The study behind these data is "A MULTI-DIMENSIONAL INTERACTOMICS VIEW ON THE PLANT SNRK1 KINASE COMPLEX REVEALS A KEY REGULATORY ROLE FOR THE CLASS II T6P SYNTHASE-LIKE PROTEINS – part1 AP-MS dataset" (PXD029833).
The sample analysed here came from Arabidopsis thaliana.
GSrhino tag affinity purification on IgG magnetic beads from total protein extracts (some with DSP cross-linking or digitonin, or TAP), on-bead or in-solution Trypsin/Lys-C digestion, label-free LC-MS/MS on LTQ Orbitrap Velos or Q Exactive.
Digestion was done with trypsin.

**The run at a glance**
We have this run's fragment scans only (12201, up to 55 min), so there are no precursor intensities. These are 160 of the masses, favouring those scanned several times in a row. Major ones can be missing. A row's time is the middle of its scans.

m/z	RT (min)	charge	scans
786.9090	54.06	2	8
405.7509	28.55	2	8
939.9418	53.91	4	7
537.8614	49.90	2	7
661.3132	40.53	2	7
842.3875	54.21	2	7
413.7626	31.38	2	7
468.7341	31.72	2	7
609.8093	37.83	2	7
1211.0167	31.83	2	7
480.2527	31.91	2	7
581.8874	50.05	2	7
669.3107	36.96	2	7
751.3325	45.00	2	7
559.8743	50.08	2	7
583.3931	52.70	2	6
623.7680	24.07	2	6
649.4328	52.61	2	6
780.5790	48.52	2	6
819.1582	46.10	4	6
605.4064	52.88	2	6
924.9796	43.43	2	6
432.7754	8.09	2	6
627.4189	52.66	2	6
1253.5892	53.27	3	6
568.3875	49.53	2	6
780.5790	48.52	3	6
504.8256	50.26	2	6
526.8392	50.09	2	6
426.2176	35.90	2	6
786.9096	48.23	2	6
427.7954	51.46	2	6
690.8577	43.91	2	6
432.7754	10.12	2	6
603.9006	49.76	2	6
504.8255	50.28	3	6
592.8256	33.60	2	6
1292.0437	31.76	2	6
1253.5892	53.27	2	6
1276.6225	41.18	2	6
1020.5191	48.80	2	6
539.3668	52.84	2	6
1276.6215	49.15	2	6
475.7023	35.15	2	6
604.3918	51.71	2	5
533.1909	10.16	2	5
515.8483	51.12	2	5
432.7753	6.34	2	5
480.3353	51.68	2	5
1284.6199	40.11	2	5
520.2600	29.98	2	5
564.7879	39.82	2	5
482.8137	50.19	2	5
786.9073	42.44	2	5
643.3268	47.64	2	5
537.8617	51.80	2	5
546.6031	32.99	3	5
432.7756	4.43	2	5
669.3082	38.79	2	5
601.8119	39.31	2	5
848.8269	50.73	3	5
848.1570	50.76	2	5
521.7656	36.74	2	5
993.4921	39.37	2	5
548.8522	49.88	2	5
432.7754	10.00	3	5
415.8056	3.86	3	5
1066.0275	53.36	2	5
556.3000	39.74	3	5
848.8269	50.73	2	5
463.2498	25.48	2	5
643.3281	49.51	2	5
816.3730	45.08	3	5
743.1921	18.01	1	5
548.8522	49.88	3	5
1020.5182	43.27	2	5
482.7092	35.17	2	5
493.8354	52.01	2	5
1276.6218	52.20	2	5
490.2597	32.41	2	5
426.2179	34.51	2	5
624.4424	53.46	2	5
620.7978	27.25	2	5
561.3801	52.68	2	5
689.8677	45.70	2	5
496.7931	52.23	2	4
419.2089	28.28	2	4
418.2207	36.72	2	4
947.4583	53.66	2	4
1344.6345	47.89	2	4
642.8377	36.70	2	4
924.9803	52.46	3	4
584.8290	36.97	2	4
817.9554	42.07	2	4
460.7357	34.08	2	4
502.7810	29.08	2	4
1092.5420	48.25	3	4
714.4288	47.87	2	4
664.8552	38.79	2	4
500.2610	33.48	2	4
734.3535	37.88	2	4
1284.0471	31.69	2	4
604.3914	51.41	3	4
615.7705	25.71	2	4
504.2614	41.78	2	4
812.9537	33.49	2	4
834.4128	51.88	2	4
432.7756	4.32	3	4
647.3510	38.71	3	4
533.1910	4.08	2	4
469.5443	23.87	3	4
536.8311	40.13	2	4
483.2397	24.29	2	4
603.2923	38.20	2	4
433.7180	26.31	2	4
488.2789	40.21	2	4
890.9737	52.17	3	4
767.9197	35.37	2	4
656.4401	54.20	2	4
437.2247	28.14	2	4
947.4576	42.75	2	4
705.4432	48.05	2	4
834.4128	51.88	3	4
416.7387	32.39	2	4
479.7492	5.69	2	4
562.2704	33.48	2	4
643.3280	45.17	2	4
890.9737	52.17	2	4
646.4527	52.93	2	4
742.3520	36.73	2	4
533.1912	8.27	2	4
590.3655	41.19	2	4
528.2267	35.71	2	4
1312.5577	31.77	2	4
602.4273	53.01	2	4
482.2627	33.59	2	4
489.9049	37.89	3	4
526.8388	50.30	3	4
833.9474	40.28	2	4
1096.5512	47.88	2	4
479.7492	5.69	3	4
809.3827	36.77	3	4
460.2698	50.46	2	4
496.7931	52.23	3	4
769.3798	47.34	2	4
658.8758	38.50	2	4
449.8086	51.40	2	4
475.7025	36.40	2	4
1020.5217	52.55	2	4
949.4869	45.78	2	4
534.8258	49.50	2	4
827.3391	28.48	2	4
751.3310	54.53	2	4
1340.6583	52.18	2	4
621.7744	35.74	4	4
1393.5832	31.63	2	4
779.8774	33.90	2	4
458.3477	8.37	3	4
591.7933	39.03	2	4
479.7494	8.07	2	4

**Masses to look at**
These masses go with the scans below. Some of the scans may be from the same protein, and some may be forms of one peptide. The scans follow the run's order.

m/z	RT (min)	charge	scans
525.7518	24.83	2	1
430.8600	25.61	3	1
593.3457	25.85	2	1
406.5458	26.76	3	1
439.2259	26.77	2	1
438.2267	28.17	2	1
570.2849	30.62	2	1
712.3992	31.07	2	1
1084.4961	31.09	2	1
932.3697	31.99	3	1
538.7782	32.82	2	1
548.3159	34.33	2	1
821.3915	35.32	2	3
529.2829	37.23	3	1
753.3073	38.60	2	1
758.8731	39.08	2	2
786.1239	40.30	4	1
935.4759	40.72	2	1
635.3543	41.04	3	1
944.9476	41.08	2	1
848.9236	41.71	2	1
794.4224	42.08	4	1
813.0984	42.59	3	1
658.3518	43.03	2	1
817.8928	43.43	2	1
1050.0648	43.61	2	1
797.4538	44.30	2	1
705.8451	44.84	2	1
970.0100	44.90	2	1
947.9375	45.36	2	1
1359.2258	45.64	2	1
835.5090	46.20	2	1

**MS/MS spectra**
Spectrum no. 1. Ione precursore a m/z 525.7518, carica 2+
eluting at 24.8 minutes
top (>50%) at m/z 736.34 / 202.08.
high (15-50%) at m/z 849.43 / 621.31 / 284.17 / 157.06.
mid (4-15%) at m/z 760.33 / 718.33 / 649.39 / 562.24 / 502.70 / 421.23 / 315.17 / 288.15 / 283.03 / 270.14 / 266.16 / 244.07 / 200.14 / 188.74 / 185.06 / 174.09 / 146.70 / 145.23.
Top candidate: SNIDAEHHK
Confidence: 99%
Identified fragments: 202.08 -> b2 | 736.34 -> y6 | 621.31 -> y5 | 849.43 -> y7 | 284.17 -> y2 | 421.23 -> y3 | 718.33 -> y6-H2O | 266.16 -> y2-H2O | 315.17 -> b3 | 185.06 -> b2-NH3 | 174.09 -> a2

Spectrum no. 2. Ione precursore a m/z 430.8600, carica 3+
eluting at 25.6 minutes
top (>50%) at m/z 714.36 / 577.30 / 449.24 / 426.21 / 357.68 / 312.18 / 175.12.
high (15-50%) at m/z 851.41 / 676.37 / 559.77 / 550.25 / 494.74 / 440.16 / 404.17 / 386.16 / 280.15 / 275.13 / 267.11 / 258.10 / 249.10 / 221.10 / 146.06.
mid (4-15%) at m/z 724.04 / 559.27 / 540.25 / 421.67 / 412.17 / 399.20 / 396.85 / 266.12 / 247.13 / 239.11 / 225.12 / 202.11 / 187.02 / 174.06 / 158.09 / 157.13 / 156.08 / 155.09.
Top candidate: [Acetyl]-MEHHHQHHR
Confidence: 99%
Identified fragments: 175.12 -> y1 | 714.36 -> y5 | 449.24 -> y3 | 312.18 -> y2 | 426.21 -> y6 2+ | 577.30 -> y4 | 357.68 -> y5 2+ | 275.13 -> internal HH | 267.11 -> internal EH | 146.06 -> a1 | 440.16 -> b3 | 494.74 -> y7 2+ | 249.10 -> internal EH-H2O | 851.41 -> y6 | 550.25 -> y8-H2O 2+ | 404.17 -> internal EHH | 386.16 -> internal EHH-H2O | 266.12 -> internal HQ | 174.06 -> b1 | 247.13 -> internal HH-CO | 540.25 -> internal HHHQ | 412.17 -> a3 | 421.67 -> b6 2+ | 158.09 -> y1-NH3 | 239.11 -> internal EH-CO | 225.12 -> y3 2+

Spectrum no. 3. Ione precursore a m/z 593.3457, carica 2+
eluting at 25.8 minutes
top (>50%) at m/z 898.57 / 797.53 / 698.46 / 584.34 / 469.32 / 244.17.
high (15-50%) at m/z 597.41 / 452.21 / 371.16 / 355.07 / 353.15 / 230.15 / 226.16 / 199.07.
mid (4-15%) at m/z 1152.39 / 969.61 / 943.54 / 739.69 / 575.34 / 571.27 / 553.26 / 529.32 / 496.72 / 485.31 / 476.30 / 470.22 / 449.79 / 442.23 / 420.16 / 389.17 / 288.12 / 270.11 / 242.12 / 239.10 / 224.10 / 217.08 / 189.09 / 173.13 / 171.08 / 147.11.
Top candidate: ESATVTKPKPK
Confidence: 99%
Identified fragments: 698.46 -> y6 | 244.17 -> y2 | 584.34 -> p-H2O 2+ | 469.32 -> y4 | 898.57 -> y8 | 797.53 -> y7 | 226.16 -> y2-H2O | 371.16 -> b4-H2O | 199.07 -> b2-H2O | 597.41 -> y5 | 230.15 -> internal TK | 270.11 -> b3-H2O | 389.17 -> b4 | 470.22 -> b5-H2O | 969.61 -> y9 | 485.31 -> y9 2+ | 147.11 -> y1 | 571.27 -> b6-H2O | 217.08 -> b2 | 449.79 -> y8 2+ | 189.09 -> a2 | 288.12 -> b3 | 476.30 -> y9-H2O 2+

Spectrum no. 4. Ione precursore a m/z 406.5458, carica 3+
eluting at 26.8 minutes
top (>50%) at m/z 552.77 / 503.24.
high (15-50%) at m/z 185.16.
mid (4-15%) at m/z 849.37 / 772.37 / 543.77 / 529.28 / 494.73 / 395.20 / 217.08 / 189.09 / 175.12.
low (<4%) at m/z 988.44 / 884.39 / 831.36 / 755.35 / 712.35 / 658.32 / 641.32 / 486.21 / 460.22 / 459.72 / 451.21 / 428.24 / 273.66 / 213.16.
Top candidate: IVSENETNRR
Confidence: 99%
Identified fragments: 503.24 -> y8 2+ | 552.77 -> y9 2+ | 185.16 -> a2 | 772.37 -> y6-NH3 | 395.20 -> y6 2+ | 175.12 -> y1 | 543.77 -> y9-H2O 2+ | 529.28 -> y4-NH3 | 494.73 -> y8-NH3 2+ | 189.09 -> internal SE-CO | 217.08 -> internal SE | 658.32 -> y5-NH3 | 755.35 -> b7-H2O | 213.16 -> b2 | 988.44 -> y8-NH3 | 273.66 -> y4 2+ | 428.24 -> y3-NH3 | 459.72 -> y7 2+ | 451.21 -> y7-NH3 2+

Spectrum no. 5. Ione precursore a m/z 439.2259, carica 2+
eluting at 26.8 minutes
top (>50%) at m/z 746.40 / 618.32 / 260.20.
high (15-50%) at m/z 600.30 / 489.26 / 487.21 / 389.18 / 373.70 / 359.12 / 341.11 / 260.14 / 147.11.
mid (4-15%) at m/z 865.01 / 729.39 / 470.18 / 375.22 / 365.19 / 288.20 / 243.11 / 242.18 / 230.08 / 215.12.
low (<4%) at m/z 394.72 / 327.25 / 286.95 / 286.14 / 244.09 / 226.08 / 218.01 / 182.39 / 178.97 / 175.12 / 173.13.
Top candidate: MKENDLK
Confidence: 99%
Identified fragments: 746.40 -> y6 | 260.20 -> y2 | 147.11 -> y1 | 600.30 -> y5-H2O | 487.21 -> internal KEND | 359.12 -> internal END | 341.11 -> internal END-H2O | 373.70 -> y6 2+ | 489.26 -> y4 | 389.18 -> b3 | 260.14 -> b2 | 242.18 -> y2-H2O | 375.22 -> y3 | 243.11 -> b2-NH3 | 230.08 -> internal ND | 365.19 -> y6-NH3 2+ | 226.08 -> internal EN-H2O | 244.09 -> internal EN

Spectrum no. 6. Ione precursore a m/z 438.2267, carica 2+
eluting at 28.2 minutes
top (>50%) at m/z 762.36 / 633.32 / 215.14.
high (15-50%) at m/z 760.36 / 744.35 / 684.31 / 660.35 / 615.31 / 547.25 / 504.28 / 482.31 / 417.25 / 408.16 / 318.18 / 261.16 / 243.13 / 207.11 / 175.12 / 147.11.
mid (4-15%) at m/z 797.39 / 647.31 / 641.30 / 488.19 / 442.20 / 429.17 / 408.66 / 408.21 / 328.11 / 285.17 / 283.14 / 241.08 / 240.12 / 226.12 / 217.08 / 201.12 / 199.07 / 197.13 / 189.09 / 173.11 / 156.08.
Top candidate: LEESVGNK
Confidence: 99%
Identified fragments: 633.32 -> y6 | 215.14 -> a2 | 762.36 -> y7 | 318.18 -> y3 | 243.13 -> b2 | 504.28 -> y5 | 744.35 -> y7-H2O | 147.11 -> y1 | 417.25 -> y4 | 261.16 -> y2 | 189.09 -> internal ES-CO | 217.08 -> internal ES | 199.07 -> internal ES-H2O

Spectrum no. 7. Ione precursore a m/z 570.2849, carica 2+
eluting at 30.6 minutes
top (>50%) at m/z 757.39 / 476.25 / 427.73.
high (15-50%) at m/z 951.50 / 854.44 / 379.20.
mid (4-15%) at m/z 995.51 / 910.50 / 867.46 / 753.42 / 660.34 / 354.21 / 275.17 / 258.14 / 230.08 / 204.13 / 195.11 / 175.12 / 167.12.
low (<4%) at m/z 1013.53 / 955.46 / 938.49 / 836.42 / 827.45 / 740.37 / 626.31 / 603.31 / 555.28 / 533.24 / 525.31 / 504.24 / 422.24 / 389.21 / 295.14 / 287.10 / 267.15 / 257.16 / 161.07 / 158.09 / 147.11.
Top candidate: GMPPPGSQVNR
Confidence: 99%
Identified fragments: 427.73 -> y8 2+ | 476.25 -> y9 2+ | 757.39 -> y7 | 854.44 -> y8 | 379.20 -> y7 2+ | 951.50 -> y9 | 660.34 -> y6 | 175.12 -> y1 | 195.11 -> internal PP | 167.12 -> internal PP-CO | 740.37 -> y7-NH3 | 161.07 -> a2 | 158.09 -> y1-NH3

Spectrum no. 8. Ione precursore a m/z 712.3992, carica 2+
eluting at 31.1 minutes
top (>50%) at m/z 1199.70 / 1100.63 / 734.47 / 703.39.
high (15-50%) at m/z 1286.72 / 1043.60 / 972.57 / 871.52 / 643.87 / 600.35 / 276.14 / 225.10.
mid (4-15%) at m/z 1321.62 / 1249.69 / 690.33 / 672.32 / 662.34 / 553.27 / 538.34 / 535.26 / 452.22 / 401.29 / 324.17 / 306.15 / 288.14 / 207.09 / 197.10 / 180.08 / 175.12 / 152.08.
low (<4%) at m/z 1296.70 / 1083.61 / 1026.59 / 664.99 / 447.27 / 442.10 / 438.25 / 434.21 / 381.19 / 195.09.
Top candidate: HSVGATHPVHLIR
Confidence: 99%
Identified fragments: 734.47 -> y6 | 703.39 -> p-H2O 2+ | 1100.63 -> y10 | 1199.70 -> y11 | 1286.72 -> y12 | 225.10 -> b2 | 871.52 -> y7 | 643.87 -> y12 2+ | 972.57 -> y8 | 600.35 -> y11 2+ | 1043.60 -> y9 | 175.12 -> y1 | 452.22 -> b5 | 553.27 -> b6 | 538.34 -> y4 | 672.32 -> b7-H2O | 690.33 -> b7 | 197.10 -> a2 | 324.17 -> b3 | 1249.69 -> b12 | 662.34 -> a7 | 535.26 -> b6-H2O | 401.29 -> y3 | 207.09 -> b2-H2O | 306.15 -> b3-H2O | 1026.59 -> y9-NH3 | 1083.61 -> y10-NH3 | 381.19 -> b4 | 434.21 -> b5-H2O | 447.27 -> internal PVHL

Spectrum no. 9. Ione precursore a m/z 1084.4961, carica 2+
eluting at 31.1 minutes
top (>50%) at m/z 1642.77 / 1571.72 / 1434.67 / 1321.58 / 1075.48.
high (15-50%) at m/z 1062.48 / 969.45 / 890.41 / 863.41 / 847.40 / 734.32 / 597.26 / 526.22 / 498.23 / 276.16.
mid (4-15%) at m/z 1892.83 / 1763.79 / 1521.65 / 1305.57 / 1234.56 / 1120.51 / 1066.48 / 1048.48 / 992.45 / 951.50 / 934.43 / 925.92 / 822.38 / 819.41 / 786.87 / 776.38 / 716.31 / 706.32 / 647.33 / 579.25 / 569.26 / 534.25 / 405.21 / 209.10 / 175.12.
Top candidate: TESAHAHISNQESELEETR
Confidence: 99%
Identified fragments: 1321.58 -> y11 | 1571.72 -> y13 | 1075.48 -> p-H2O 2+ | 1434.67 -> y12 | 1642.77 -> y14 | 597.26 -> b6 | 734.32 -> b7 | 847.40 -> b8 | 969.45 -> y17 2+ | 890.41 -> y15 2+ | 526.22 -> b5 | 498.23 -> a5 | 276.16 -> y2 | 863.41 -> y7 | 1234.56 -> y10 | 569.26 -> a6 | 706.32 -> a7 | 1305.57 -> b12 | 819.41 -> a8 | 405.21 -> y3 | 647.33 -> y5 | 992.45 -> y8 | 925.92 -> y16 2+ | 1892.83 -> b17 | 209.10 -> internal AH | 1120.51 -> y9 | 1521.65 -> b14 | 579.25 -> b6-H2O | 175.12 -> y1 | 534.25 -> y4 | 1048.48 -> b10 | 934.43 -> b9 | 716.31 -> b7-H2O | 1763.79 -> b16 | 776.38 -> y6

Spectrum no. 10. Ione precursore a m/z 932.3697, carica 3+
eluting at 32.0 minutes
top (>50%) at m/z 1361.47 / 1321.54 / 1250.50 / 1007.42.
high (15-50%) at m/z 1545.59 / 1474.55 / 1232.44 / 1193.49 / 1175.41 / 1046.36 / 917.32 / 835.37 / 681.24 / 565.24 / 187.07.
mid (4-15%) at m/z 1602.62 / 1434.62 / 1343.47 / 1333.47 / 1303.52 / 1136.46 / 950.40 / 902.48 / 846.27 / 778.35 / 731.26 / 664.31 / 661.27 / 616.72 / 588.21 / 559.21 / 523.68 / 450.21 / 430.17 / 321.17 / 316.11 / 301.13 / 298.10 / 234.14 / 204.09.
Top candidate: YHEEGDDAEEGEIAGGEGDGNVDESSK
Confidence: 98%
Identified fragments: 1361.47 -> b12 | 1250.50 -> y13 | 1321.54 -> y14 | 1007.42 -> y10 | 1046.36 -> b9 | 835.37 -> y8 | 1175.41 -> b10 | 1193.49 -> y12 | 917.32 -> b8 | 565.24 -> y5 | 1232.44 -> b11 | 1474.55 -> b13 | 1545.59 -> b14 | 681.24 -> b12 2+ | 187.07 -> internal EG | 616.72 -> b11 2+ | 1136.46 -> y11 | 950.40 -> y9 | 1343.47 -> b12-H2O | 1434.62 -> y15 | 450.21 -> y4 | 301.13 -> b2 | 664.31 -> y6 | 321.17 -> y3 | 316.11 -> internal EEG | 661.27 -> y14 2+ | 298.10 -> internal EEG-H2O | 731.26 -> b6 | 1303.52 -> y14-H2O | 588.21 -> b10 2+ | 559.21 -> b4 | 430.17 -> b3 | 778.35 -> y7 | 234.14 -> y2 | 1602.62 -> b15 | 1333.47 -> a12 | 523.68 -> b9 2+

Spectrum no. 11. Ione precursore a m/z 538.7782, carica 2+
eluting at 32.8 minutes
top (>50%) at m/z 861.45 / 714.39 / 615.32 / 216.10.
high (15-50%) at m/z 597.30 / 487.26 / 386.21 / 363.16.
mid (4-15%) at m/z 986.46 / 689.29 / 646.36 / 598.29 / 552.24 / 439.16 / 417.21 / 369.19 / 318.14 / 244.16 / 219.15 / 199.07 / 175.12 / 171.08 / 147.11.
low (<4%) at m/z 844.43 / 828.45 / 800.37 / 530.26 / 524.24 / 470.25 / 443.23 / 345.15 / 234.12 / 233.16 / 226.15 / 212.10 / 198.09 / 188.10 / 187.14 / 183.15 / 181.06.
Top candidate: TNFVQTPNR
Confidence: 99%
Identified fragments: 615.32 -> y5 | 861.45 -> y7 | 714.39 -> y6 | 216.10 -> b2 | 487.26 -> y4 | 363.16 -> b3 | 386.21 -> y3 | 597.30 -> y5-H2O | 175.12 -> y1 | 369.19 -> y3-NH3 | 199.07 -> b2-NH3 | 598.29 -> y5-NH3 | 198.09 -> b2-H2O | 188.10 -> a2 | 844.43 -> y7-NH3 | 345.15 -> b3-H2O | 530.26 -> p-NH3 2+ | 212.10 -> internal PN

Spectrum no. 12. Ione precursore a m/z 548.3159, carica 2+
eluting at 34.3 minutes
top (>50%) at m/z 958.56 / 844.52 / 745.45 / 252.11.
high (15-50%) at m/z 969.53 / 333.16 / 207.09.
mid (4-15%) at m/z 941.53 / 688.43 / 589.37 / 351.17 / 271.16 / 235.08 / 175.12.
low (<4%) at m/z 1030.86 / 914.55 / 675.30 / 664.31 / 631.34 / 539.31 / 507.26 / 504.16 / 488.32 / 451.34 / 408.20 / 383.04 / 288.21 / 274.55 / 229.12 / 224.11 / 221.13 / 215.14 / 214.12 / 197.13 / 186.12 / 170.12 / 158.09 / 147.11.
Top candidate: HNVGVTTVLR
Confidence: 99%
Identified fragments: 958.56 -> y9 | 844.52 -> y8 | 745.45 -> y7 | 252.11 -> b2 | 333.16 -> b3-H2O | 235.08 -> b2-NH3 | 175.12 -> y1 | 589.37 -> y5 | 351.17 -> b3 | 941.53 -> y9-NH3 | 688.43 -> y6 | 224.11 -> a2 | 408.20 -> b4 | 488.32 -> y4 | 186.12 -> internal NV-CO | 539.31 -> p-H2O 2+ | 507.26 -> b5 | 214.12 -> internal NV | 288.21 -> y2 | 158.09 -> y1-NH3

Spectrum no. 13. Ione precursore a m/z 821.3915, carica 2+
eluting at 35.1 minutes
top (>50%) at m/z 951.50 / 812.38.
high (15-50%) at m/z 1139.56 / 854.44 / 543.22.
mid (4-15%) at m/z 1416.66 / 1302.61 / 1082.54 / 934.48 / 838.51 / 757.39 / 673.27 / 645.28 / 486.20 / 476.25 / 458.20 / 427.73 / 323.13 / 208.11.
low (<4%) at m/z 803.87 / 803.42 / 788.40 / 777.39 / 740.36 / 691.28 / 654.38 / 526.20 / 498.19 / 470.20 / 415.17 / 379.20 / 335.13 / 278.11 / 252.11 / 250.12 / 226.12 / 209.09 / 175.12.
Against scan 7, the neutral mass is about 502.21 Da heavier. Recurring here: that scan's y1, y7, y7 2+, y8, y8 2+, y9 and y9 2+.
Top candidate: QPNYGMPPPGSQVNR
Confidence: 99%
Identified fragments: 951.50 -> y9 | 812.38 -> p-H2O 2+ | 543.22 -> b5-NH3 | 1139.56 -> y11 | 854.44 -> y8 | 476.25 -> y9 2+ | 1416.66 -> y13 | 323.13 -> b3-NH3 | 486.20 -> b4-NH3 | 757.39 -> y7 | 208.11 -> b2-H2O | 427.73 -> y8 2+ | 673.27 -> b6-H2O | 1082.54 -> y10 | 934.48 -> y9-NH3 | 1302.61 -> y12 | 335.13 -> internal NYG | 250.12 -> internal NY-CO | 691.28 -> b6 | 379.20 -> y7 2+ | 278.11 -> internal NY | 226.12 -> b2 | 175.12 -> y1 | 209.09 -> b2-NH3 | 740.36 -> y7-NH3

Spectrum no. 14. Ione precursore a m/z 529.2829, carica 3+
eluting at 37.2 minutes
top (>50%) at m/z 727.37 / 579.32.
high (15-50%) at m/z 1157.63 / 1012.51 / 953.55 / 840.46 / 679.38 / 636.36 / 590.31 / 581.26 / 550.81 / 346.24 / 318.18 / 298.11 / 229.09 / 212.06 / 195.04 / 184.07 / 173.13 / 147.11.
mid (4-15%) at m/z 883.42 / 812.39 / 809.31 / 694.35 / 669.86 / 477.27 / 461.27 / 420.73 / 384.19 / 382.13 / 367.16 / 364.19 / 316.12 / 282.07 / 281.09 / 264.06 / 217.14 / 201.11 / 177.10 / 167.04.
Top candidate: NNSIGFIIHEDAKK
Confidence: 99%
Identified fragments: 579.32 -> y10 2+ | 727.37 -> y6 | 840.46 -> y7 | 318.18 -> internal IGF | 679.38 -> y12 2+ | 953.55 -> y8 | 590.31 -> y5 | 229.09 -> b2 | 212.06 -> b2-NH3 | 1157.63 -> y10 | 346.24 -> y3 | 550.81 -> y9 2+ | 147.11 -> y1 | 298.11 -> b3-H2O | 477.27 -> y8 2+ | 316.12 -> b3 | 364.19 -> y6 2+ | 420.73 -> y7 2+ | 461.27 -> y4 | 382.13 -> internal HED

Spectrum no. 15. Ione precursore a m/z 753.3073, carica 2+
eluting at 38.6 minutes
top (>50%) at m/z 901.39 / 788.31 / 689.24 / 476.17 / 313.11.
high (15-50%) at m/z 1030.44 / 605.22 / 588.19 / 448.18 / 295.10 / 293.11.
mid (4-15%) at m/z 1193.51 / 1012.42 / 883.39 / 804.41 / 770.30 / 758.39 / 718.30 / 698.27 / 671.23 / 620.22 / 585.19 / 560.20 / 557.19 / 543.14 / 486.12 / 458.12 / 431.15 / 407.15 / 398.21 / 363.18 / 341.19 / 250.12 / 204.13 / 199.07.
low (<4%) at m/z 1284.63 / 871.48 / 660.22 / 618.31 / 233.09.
Top candidate: none found

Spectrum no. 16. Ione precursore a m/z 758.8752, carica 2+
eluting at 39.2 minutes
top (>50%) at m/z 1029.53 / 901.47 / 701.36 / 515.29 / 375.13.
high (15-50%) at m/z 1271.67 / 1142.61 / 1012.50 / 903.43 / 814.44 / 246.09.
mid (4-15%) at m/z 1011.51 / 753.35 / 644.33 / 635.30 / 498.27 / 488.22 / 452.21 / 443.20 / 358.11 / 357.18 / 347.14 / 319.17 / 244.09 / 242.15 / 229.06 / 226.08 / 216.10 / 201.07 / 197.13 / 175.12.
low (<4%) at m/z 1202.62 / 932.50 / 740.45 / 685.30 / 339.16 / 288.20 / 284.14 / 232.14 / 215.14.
Top candidate: MNELQSIGEPVSGR
Confidence: 99%
Identified fragments: 701.36 -> y7 | 901.47 -> y9 | 1029.53 -> y10 | 515.29 -> y5 | 375.13 -> b3 | 1142.61 -> y11 | 814.44 -> y8 | 246.09 -> b2 | 1012.50 -> y10-NH3 | 244.09 -> internal NE | 357.18 -> internal NEL | 488.22 -> b4 | 229.06 -> b2-NH3 | 319.17 -> y3 | 175.12 -> y1 | 644.33 -> y6 | 226.08 -> internal NE-H2O | 358.11 -> b3-NH3 | 1011.51 -> y10-H2O | 242.15 -> internal LQ | 216.10 -> internal QS | 347.14 -> a3 | 498.27 -> y5-NH3 | 197.13 -> internal PV | 232.14 -> y2 | 339.16 -> internal NEL-H2O | 685.30 -> b6-H2O

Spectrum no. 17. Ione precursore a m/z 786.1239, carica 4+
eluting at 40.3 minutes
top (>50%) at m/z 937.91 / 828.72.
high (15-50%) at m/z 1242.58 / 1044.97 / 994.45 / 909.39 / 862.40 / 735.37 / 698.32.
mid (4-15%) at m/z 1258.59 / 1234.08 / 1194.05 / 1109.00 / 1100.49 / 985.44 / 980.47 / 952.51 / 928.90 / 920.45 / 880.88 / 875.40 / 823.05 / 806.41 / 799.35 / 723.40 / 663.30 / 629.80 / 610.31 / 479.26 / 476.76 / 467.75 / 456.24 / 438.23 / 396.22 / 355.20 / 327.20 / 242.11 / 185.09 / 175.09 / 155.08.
Top candidate: MAPSGLTPGIQTLGGYSDHGGSHNAPSTFGAR
Confidence: 99%
Identified fragments: 937.91 -> y19 2+ | 828.72 -> y25 3+ | 735.37 -> y7 | 1044.97 -> y21 2+ | 1242.58 -> y25 2+ | 994.45 -> y20 2+ | 909.39 -> y18 2+ | 698.32 -> y14 2+ | 862.40 -> y26 3+ | 1100.49 -> y22-NH3 2+ | 1109.00 -> y22 2+ | 456.24 -> internal PSGLT | 806.41 -> y8 | 1258.59 -> y13 | 928.90 -> y19-H2O 2+ | 920.45 -> y9 | 799.35 -> y16 2+ | 880.88 -> y17 2+ | 175.09 -> a2 | 980.47 -> y30 3+ | 396.22 -> internal PGIQ | 355.20 -> internal PSGL | 1194.05 -> y24 2+ | 242.11 -> internal PSG | 155.08 -> internal PG | 185.09 -> internal PS | 1234.08 -> y25-NH3 2+ | 985.44 -> y20-H2O 2+ | 663.30 -> y20 3+ | 629.80 -> y13 2+

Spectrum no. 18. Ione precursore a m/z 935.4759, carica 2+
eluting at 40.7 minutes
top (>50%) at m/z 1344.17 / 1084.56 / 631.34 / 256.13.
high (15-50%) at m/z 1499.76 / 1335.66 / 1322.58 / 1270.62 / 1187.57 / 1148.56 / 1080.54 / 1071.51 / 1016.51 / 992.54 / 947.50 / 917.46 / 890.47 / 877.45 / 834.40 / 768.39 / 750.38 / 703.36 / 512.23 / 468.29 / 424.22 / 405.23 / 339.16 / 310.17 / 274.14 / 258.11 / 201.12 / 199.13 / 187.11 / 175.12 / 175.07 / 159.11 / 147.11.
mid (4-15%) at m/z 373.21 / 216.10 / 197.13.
Top candidate: QELTSQVHLMTQDLAR
Confidence: 90%
Identified fragments: 1084.56 -> y9 | 175.12 -> y1 | 834.40 -> y7 | 768.39 -> b7-H2O | 947.50 -> y8 | 1499.76 -> y13 | 258.11 -> b2 | 750.38 -> y13 2+ | 703.36 -> y6

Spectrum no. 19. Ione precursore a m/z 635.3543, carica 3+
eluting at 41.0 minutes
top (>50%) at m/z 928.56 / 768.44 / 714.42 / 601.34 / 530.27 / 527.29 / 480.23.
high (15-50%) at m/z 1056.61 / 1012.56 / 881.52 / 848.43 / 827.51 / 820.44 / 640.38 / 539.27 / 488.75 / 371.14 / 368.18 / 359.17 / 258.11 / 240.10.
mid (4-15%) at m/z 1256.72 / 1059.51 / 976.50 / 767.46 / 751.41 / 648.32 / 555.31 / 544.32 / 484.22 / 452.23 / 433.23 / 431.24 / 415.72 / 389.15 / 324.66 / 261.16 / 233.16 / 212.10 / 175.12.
Top candidate: RGEHPASLQTLLGIQQR
Confidence: 99%
Identified fragments: 601.34 -> y5 | 714.42 -> y6 | 527.29 -> y4-NH3 | 530.27 -> b10-H2O 2+ | 480.23 -> b4 | 928.56 -> y8 | 827.51 -> y7 | 488.75 -> b9 2+ | 359.17 -> b7-H2O 2+ | 368.18 -> b7 2+ | 539.27 -> b10 2+ | 848.43 -> b8 | 1056.61 -> y9 | 820.44 -> a8 | 324.66 -> b6 2+ | 1256.72 -> y11 | 415.72 -> b8-H2O 2+ | 648.32 -> b6 | 431.24 -> y3 | 544.32 -> y4 | 976.50 -> b9 | 452.23 -> a4 | 175.12 -> y1

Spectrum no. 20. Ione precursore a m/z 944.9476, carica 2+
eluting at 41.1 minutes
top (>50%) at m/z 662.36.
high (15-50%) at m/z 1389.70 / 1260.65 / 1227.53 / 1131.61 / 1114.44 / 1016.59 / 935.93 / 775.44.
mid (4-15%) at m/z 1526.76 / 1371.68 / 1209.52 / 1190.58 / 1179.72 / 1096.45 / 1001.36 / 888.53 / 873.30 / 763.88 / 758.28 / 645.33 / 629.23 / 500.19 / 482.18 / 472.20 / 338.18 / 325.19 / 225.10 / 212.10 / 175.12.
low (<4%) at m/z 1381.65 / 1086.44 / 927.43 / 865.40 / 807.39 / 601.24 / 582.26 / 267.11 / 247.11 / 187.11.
Top candidate: SGMSHEEDQLIPNLYR
Confidence: 99%
Identified fragments: 662.36 -> y5 | 1389.70 -> y11 | 1227.53 -> b11 | 1260.65 -> y10 | 1114.44 -> b10 | 1016.59 -> y8 | 775.44 -> y6 | 1131.61 -> y9 | 935.93 -> p-H2O 2+ | 629.23 -> b6 | 763.88 -> y12 2+ | 873.30 -> b8 | 1001.36 -> b9 | 175.12 -> y1 | 888.53 -> y7 | 472.20 -> a5 | 1526.76 -> y12 | 500.19 -> b5 | 758.28 -> b7 | 645.33 -> y5-NH3 | 1209.52 -> b11-H2O | 482.18 -> b5-H2O | 338.18 -> y2 | 225.10 -> internal SH | 1371.68 -> y11-H2O | 325.19 -> internal IPN | 212.10 -> internal PN | 1096.45 -> b10-H2O | 807.39 -> y13 2+ | 267.11 -> internal HE | 601.24 -> a6

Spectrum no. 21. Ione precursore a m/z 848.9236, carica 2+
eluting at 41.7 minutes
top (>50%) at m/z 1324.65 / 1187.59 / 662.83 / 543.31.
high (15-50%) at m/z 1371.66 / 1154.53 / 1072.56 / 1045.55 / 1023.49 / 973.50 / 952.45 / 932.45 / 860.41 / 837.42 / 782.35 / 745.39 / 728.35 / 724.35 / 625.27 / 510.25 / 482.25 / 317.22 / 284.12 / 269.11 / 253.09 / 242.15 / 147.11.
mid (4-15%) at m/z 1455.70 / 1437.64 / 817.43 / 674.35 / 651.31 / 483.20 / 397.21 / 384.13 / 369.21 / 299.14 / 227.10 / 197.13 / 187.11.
Top candidate: AAVMHDVLDAMPEGIK
Confidence: 99%
Identified fragments: 543.31 -> y5 | 1187.59 -> y11 | 662.83 -> y12 2+ | 1324.65 -> y12 | 1023.49 -> b10 | 973.50 -> y9 | 242.15 -> b3 | 625.27 -> b6 | 1072.56 -> y10 | 1154.53 -> b11 | 724.35 -> b7 | 317.22 -> y3 | 745.39 -> y7 | 860.41 -> y8 | 510.25 -> b5 | 952.45 -> b9 | 284.12 -> internal PEG | 728.35 -> y13 2+ | 837.42 -> b8 | 269.11 -> internal MH | 482.25 -> a5 | 147.11 -> y1 | 253.09 -> internal HD | 1437.64 -> b14 | 1455.70 -> y13 | 674.35 -> y6 | 384.13 -> internal MHD | 397.21 -> internal PEGI | 227.10 -> internal PE | 483.20 -> internal VMHD

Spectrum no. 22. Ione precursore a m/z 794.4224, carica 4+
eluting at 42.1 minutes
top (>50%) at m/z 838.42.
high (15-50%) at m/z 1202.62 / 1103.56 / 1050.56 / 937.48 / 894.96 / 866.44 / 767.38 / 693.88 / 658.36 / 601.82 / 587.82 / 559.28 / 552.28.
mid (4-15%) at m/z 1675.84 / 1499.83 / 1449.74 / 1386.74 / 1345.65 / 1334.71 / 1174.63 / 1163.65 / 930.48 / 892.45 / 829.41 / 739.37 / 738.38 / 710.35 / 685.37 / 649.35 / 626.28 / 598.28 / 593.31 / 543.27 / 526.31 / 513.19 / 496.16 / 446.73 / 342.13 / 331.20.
Top candidate: NQIR[Methyl]PDGPPGGVLALPEDGNLLAVGGHANPSK
Confidence: 85%
Identified fragments: 838.42 -> y17 2+ | 601.82 -> b12 2+ | 937.48 -> y10 | 767.38 -> y8 | 552.28 -> b11 2+ | 1202.62 -> b12 | 1103.56 -> b11 | 658.36 -> b13 2+ | 1050.56 -> y11 | 693.88 -> b14 2+ | 866.44 -> y9 | 894.96 -> y18 2+ | 559.28 -> y17 3+ | 738.38 -> b6 | 331.20 -> y3 | 829.41 -> y17-H2O 2+ | 626.28 -> internal PEDGNL | 1675.84 -> y17 | 1499.83 -> b15 | 1174.63 -> a12 | 446.73 -> b8 2+ | 1386.74 -> b14 | 930.48 -> y19 2+ | 543.27 -> b11-H2O 2+ | 1163.65 -> y12 | 342.13 -> internal PED | 593.31 -> b12-NH3 2+ | 710.35 -> y7 | 1449.74 -> y15 | 649.35 -> b13-H2O 2+ | 1334.71 -> y14 | 513.19 -> internal PEDGN | 526.31 -> b4 | 685.37 -> b14-NH3 2+ | 892.45 -> b8

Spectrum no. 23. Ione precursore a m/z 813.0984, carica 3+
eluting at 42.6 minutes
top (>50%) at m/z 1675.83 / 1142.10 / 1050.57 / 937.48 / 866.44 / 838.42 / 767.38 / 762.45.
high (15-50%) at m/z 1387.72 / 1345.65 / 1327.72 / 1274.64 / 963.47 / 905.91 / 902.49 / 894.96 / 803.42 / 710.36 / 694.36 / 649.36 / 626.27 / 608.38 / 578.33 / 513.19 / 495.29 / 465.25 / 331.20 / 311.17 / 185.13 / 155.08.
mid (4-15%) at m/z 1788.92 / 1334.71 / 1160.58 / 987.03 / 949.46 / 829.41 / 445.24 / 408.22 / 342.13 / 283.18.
Compared with scan 22, the neutral mass is about 737.39 Da lighter. The peaks in common include that scan's y8, y9, y10, y11, y14, y17, y17 2+ and y18 2+. Moved by the same mass: scan 22's b12 to 465.25 (b6 here), b14 to 649.36 (b8 here), b15 to 762.45 (b9 here).
Top candidate: GPPGGVLALPEDGNLLAVGGHANPSK
Confidence: 98%
Identified fragments: 937.48 -> y10 | 838.42 -> y17 2+ | 767.38 -> y8 | 1675.83 -> y17 | 762.45 -> b9 | 866.44 -> y9 | 1050.57 -> y11 | 1142.10 -> y24 2+ | 1274.64 -> b14 | 649.36 -> b8 | 465.25 -> b6 | 894.96 -> y18 2+ | 578.33 -> b7 | 331.20 -> y3 | 155.08 -> b2 | 513.19 -> internal PEDGN | 626.27 -> internal PEDGNL | 495.29 -> internal PGGVLA | 1387.72 -> b15 | 710.36 -> y7 | 311.17 -> internal PGGV | 1334.71 -> y14 | 987.03 -> y20 2+ | 829.41 -> y17-H2O 2+ | 342.13 -> internal PED | 408.22 -> internal PPGGV | 445.24 -> y4 | 1788.92 -> y18

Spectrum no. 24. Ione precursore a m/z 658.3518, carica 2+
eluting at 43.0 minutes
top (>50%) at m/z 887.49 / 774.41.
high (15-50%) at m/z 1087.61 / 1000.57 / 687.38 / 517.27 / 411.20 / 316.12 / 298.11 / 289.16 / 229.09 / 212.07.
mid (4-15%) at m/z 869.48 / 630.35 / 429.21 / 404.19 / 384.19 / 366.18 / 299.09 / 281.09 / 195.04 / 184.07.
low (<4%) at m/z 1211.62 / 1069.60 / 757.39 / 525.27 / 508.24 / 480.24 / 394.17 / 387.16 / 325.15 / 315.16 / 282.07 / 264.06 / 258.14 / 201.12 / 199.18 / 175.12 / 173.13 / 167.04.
Top candidate: NNSLLSGIIDGGR
Confidence: 99%
Identified fragments: 774.41 -> y8 | 887.49 -> y9 | 687.38 -> y7 | 1087.61 -> y11 | 298.11 -> b3-H2O | 1000.57 -> y10 | 229.09 -> b2 | 289.16 -> y3 | 316.12 -> b3 | 411.20 -> b4-H2O | 517.27 -> y5 | 212.07 -> b2-NH3 | 404.19 -> y4 | 630.35 -> y6 | 869.48 -> y9-H2O | 429.21 -> b4 | 175.12 -> y1 | 315.16 -> internal NSL | 201.12 -> internal SL | 258.14 -> internal LSG | 173.13 -> internal SL-CO | 525.27 -> b5-NH3 | 387.16 -> y4-NH3 | 1069.60 -> y11-H2O

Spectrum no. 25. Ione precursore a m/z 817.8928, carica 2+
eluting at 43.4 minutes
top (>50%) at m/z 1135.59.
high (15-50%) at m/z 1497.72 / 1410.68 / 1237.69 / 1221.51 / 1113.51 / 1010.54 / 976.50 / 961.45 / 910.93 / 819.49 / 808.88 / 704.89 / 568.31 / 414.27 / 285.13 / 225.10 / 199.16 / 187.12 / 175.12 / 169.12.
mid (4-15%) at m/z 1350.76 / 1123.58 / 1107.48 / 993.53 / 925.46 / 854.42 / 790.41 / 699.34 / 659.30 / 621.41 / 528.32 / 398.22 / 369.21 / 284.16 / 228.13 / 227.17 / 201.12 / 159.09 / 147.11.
Top candidate: HSWTFWFDNPAVK
Confidence: 99%
Identified fragments: 225.10 -> b2 | 1410.68 -> y11 | 808.88 -> p-H2O 2+ | 1221.51 -> b9 | 414.27 -> y4 | 1497.72 -> y12 | 976.50 -> y8 | 147.11 -> y1 | 159.09 -> immonium W | 528.32 -> y5 | 659.30 -> b5 | 790.41 -> y7 | 1107.48 -> b8

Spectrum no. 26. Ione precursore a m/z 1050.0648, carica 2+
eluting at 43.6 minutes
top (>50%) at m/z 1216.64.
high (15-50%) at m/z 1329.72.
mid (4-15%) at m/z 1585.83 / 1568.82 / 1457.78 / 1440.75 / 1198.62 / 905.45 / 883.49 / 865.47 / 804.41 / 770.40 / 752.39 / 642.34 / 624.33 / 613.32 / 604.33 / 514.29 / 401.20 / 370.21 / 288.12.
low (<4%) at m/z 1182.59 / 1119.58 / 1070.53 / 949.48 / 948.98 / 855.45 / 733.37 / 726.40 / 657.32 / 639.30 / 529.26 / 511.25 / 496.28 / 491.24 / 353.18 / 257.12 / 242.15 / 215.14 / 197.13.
Top candidate: LTADLQQIPTLTAEIENTK
Confidence: 99%
Identified fragments: 1216.64 -> y11 | 1329.72 -> y12 | 770.40 -> b7 | 1457.78 -> y13 | 401.20 -> b4 | 1198.62 -> y11-H2O | 883.49 -> b8 | 752.39 -> b7-H2O | 1440.75 -> y13-NH3 | 642.34 -> b6 | 905.45 -> y8 | 865.47 -> b8-H2O | 1585.83 -> y14 | 1568.82 -> y14-NH3 | 604.33 -> y5 | 514.29 -> b5 | 288.12 -> internal TAD | 804.41 -> y7 | 613.32 -> internal PTLTAE | 370.21 -> internal LQQ | 624.33 -> b6-H2O | 491.24 -> y4 | 242.15 -> internal LQ | 733.37 -> y6 | 215.14 -> b2 | 496.28 -> b5-H2O | 257.12 -> internal QQ | 1119.58 -> y10 | 197.13 -> b2-H2O

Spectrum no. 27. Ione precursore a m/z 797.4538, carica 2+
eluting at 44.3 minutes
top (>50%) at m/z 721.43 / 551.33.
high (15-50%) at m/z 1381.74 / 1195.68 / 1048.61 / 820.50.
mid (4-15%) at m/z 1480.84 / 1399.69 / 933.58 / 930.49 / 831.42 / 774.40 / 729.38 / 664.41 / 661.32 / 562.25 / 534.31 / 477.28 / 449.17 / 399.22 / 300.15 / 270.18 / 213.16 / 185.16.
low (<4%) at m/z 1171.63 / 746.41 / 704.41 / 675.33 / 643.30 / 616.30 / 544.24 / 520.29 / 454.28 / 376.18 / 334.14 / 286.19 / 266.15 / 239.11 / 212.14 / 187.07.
Top candidate: VLGEFDLVGIPPAPR[Methyl]
Confidence: 90%
Identified fragments: 551.33 -> y5 | 721.43 -> y7 | 820.50 -> y8 | 1048.61 -> y10 | 1195.68 -> y11 | 1381.74 -> y13 | 933.58 -> y9 | 213.16 -> b2 | 185.16 -> a2 | 664.41 -> y6 | 661.32 -> b6 | 774.40 -> b7 | 270.18 -> b3 | 534.31 -> y5-NH3 | 930.49 -> b9 | 300.15 -> internal LGE | 449.17 -> internal GEFD | 399.22 -> b4 | 266.15 -> internal PPA | 286.19 -> y2 | 454.28 -> y4 | 643.30 -> b6-H2O | 746.41 -> a7 | 187.07 -> internal GE | 376.18 -> internal FDL | 334.14 -> internal GEF | 704.41 -> y7-NH3

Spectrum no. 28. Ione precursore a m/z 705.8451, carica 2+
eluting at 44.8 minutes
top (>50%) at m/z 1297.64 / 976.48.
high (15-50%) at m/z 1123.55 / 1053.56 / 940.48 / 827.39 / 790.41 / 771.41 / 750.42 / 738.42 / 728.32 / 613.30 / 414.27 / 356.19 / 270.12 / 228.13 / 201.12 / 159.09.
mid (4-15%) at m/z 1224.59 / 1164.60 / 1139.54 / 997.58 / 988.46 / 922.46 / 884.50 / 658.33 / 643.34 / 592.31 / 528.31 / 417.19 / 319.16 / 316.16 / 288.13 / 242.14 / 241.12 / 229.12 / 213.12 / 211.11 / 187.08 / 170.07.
Compared with scan 25, the neutral mass is about 224.10 Da lighter. Recurring here: scan 25's y4, y5 and y7.
Top candidate: WTFWFDNPAVK
Confidence: 99%
Identified fragments: 790.41 -> y7 | 1123.55 -> y9 | 159.09 -> immonium W | 414.27 -> y4 | 270.12 -> b2-H2O | 528.31 -> y5 | 643.34 -> y6 | 417.19 -> b3-H2O | 1224.59 -> y10 | 288.13 -> b2

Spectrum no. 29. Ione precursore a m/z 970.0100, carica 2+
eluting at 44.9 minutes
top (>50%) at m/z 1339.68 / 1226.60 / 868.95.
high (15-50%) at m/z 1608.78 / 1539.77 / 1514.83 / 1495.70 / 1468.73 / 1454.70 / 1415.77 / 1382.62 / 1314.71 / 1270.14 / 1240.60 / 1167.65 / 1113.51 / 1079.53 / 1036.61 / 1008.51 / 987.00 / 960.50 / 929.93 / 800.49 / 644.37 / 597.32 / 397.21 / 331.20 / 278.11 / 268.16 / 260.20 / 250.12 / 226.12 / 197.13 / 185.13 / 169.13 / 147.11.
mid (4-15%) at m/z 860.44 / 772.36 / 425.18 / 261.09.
Top candidate: GYGFVTFMHVDGALLALK
Confidence: 99%
Identified fragments: 1415.77 -> y13 | 1036.61 -> y10 | 278.11 -> b3 | 1314.71 -> y12 | 1167.65 -> y11 | 1382.62 -> b13 | 1495.70 -> b14 | 1514.83 -> y14 | 800.49 -> y8 | 147.11 -> y1 | 260.20 -> y2 | 250.12 -> a3 | 1608.78 -> b15 | 425.18 -> b4 | 772.36 -> b7

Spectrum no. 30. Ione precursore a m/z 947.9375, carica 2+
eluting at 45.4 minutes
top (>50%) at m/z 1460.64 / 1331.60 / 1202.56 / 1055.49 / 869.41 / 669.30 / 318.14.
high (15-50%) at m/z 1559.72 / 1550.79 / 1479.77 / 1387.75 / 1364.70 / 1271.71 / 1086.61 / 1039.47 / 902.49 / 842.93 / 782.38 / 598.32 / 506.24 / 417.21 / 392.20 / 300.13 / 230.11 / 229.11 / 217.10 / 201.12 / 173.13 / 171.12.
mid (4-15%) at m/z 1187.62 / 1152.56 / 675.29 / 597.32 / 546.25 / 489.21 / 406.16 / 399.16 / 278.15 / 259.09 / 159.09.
Top candidate: FSTVEEFWSLYNNMK
Confidence: 99%
Identified fragments: 1055.49 -> y8 | 1460.64 -> y11 | 869.41 -> y7 | 1202.56 -> y9 | 318.14 -> b3-H2O | 1331.60 -> y10 | 669.30 -> y5 | 506.24 -> y4 | 782.38 -> y6 | 173.13 -> internal TV-CO | 1559.72 -> y12 | 201.12 -> internal TV | 217.10 -> b2-H2O | 392.20 -> y3 | 417.21 -> b4-H2O | 159.09 -> immonium W | 489.21 -> y4-NH3 | 259.09 -> internal EE | 406.16 -> internal EEF | 675.29 -> b6-H2O | 278.15 -> y2

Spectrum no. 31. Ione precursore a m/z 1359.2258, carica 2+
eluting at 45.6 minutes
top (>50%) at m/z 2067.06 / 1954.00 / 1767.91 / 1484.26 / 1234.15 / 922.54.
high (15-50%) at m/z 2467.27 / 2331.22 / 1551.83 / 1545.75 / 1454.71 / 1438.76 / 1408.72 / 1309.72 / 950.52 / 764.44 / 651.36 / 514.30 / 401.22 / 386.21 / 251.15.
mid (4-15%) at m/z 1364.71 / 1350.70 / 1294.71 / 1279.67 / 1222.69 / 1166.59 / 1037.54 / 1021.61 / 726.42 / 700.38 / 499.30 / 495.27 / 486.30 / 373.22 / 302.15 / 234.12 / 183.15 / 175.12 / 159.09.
Top candidate: LHPFGVLWSELESSNVPVNLLPNR
Confidence: 99%
Identified fragments: 922.54 -> y8 | 1234.15 -> y22 2+ | 1767.91 -> y16 | 1954.00 -> y17 | 2067.06 -> y18 | 386.21 -> y3 | 2467.27 -> y22 | 1309.72 -> y12 | 1438.76 -> y13 | 251.15 -> b2 | 1551.83 -> y14 | 651.36 -> b6 | 950.52 -> b8 | 764.44 -> b7 | 401.22 -> internal PFGV | 514.30 -> internal PFGVL | 1408.72 -> b12 | 1222.69 -> y11 | 1037.54 -> b9 | 499.30 -> y4 | 1350.70 -> p-NH3 2+ | 726.42 -> y6 | 175.12 -> y1 | 700.38 -> internal PFGVLW | 1279.67 -> b11 | 302.15 -> internal PFG | 495.27 -> b4 | 1021.61 -> y9 | 1166.59 -> b10 | 159.09 -> immonium W

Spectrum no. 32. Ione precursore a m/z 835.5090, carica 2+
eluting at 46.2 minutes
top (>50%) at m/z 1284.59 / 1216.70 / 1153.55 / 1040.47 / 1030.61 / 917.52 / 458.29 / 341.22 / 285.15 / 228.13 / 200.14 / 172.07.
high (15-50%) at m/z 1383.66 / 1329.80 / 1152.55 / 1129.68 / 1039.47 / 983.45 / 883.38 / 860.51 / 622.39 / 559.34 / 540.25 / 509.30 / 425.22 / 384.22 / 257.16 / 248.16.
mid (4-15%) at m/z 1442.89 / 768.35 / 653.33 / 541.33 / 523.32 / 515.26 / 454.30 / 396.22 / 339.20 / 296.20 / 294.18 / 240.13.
Top candidate: NILLSVLGSTLTPITK
Confidence: 99%
Identified fragments: 917.52 -> y9 | 458.29 -> y4 | 1030.61 -> y10 | 1216.70 -> y12 | 341.22 -> b3 | 228.13 -> b2 | 200.14 -> a2 | 1329.80 -> y13 | 622.39 -> b6-H2O | 1129.68 -> y11 | 860.51 -> y8 | 559.34 -> y5 | 248.16 -> y2 | 454.30 -> b4 | 1442.89 -> y14 | 523.32 -> b5-H2O | 541.33 -> b5
Likely interfering peptide: GNIVMLGVDDLDMFK, 2+, precursor 833.91. Ions: 172.07 -> b2 | 285.15 -> b3 | 294.18 -> y2 | 384.22 -> b4 | 425.22 -> y3 | 515.26 -> b5 | 540.25 -> y4 | 653.33 -> y5 | 768.35 -> y6 | 1039.47 -> y9 | 1152.55 -> y10

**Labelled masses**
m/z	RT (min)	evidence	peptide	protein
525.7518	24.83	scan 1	SNIDAEHHK	GYF domain-containing protein (F4I983)
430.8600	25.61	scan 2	[Acetyl]-MEHHHQHHR	EULS3
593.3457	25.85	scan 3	ESATVTKPKPK	ELF5
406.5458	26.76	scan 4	IVSENETNRR	GYF domain-containing protein (F4I983)
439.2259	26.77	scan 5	MKENDLK	Cyclin-like protein (A0A1P8AML1)
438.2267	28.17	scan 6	LEESVGNK	Cell cycle control crn (Crooked neck) protein-like (Q8GTX9)
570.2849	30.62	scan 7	GMPPPGSQVNR	CBE1
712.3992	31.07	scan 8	HSVGATHPVHLIR	EULS3
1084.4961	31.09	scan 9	TESAHAHISNQESELEETR	GYF domain-containing protein (F4I983)
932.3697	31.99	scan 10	YHEEGDDAEEGEIAGGEGDGNVDESSK	EIF4E1
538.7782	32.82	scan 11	TNFVQTPNR	MTB
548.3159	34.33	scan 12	HNVGVTTVLR	GRP23
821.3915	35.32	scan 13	QPNYGMPPPGSQVNR	CBE1
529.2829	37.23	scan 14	NNSIGFIIHEDAKK	EIF4E1
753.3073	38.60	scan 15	unlabelled	-
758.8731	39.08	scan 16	MNELQSIGEPVSGR	CBE1
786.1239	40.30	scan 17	MAPSGLTPGIQTLGGYSDHGGSHNAPSTFGAR	GYF domain-containing protein (F4I983)
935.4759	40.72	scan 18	QELTSQVHLMTQDLAR	FLXL1
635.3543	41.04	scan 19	RGEHPASLQTLLGIQQR	CBE1
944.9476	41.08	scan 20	SGMSHEEDQLIPNLYR	PRP8A (or a close relative)
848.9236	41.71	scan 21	AAVMHDVLDAMPEGIK	PRP8A
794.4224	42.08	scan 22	NQIR[Methyl]PDGPPGGVLALPEDGNLLAVGGHANPSK	CBE1
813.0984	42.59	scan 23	GPPGGVLALPEDGNLLAVGGHANPSK	CBE1
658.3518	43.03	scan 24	NNSLLSGIIDGGR	GYF domain-containing protein (F4I983)
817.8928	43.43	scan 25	HSWTFWFDNPAVK	EIF4E1
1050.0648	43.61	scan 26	LTADLQQIPTLTAEIENTK	FLXL1
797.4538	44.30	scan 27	VLGEFDLVGIPPAPR[Methyl]	HSP70-9
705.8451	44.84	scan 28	WTFWFDNPAVK	EIF4E1
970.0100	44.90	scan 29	GYGFVTFMHVDGALLALK	UBA2C
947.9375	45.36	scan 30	FSTVEEFWSLYNNMK	EIF4E1
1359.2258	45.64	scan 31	LHPFGVLWSELESSNVPVNLLPNR	GYF domain-containing protein (F4I983)
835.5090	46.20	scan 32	NILLSVLGSTLTPITK	WD repeat-containing protein 75 second beta-propeller domain-containing protein (A0A178VYC6)

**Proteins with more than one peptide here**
- Scans 1, 4, 9, 17, 24 and 31: 6 peptides of GYF domain-containing protein (At1g24300, F4I983). These scans cover residues 82-91, 535-553, 675-698, 1141-1149, 1205-1236 and 1259-1271 of its 1495 residues.
- Scans 2 and 8: 2 peptides of Ricin B-like lectin EULS3 (EULS3, Q945P1). These scans cover residues 1-9 and 234-246 of its 317 residues.
- Scans 7, 13, 16, 19, 22 and 23: 6 peptides of Chorismate synthase (CBE1, Q56YR0). These scans cover residues 676-689, 713-744 and 928-958 of its 991 residues.
- Scans 10, 14, 25, 28 and 30: 5 peptides of Eukaryotic translation initiation factor 4E-1 (EIF4E1, O23252). These scans cover residues 27-53, 64-76, 92-106 and 211-224 of its 235 residues.
- Scans 18 and 26: 2 peptides of Protein FLX-like 1 (FLXL1, Q93V84). These scans cover residues 166-200 of its 331 residues.
- Scans 20 and 21: 2 peptides of Pre-mRNA-processing-splicing factor 8A (PRP8A, Q9SSD2). These scans cover residues 710-725 and 1379-1394 of its 2359 residues. 1 of the peptides could also come from a close relative.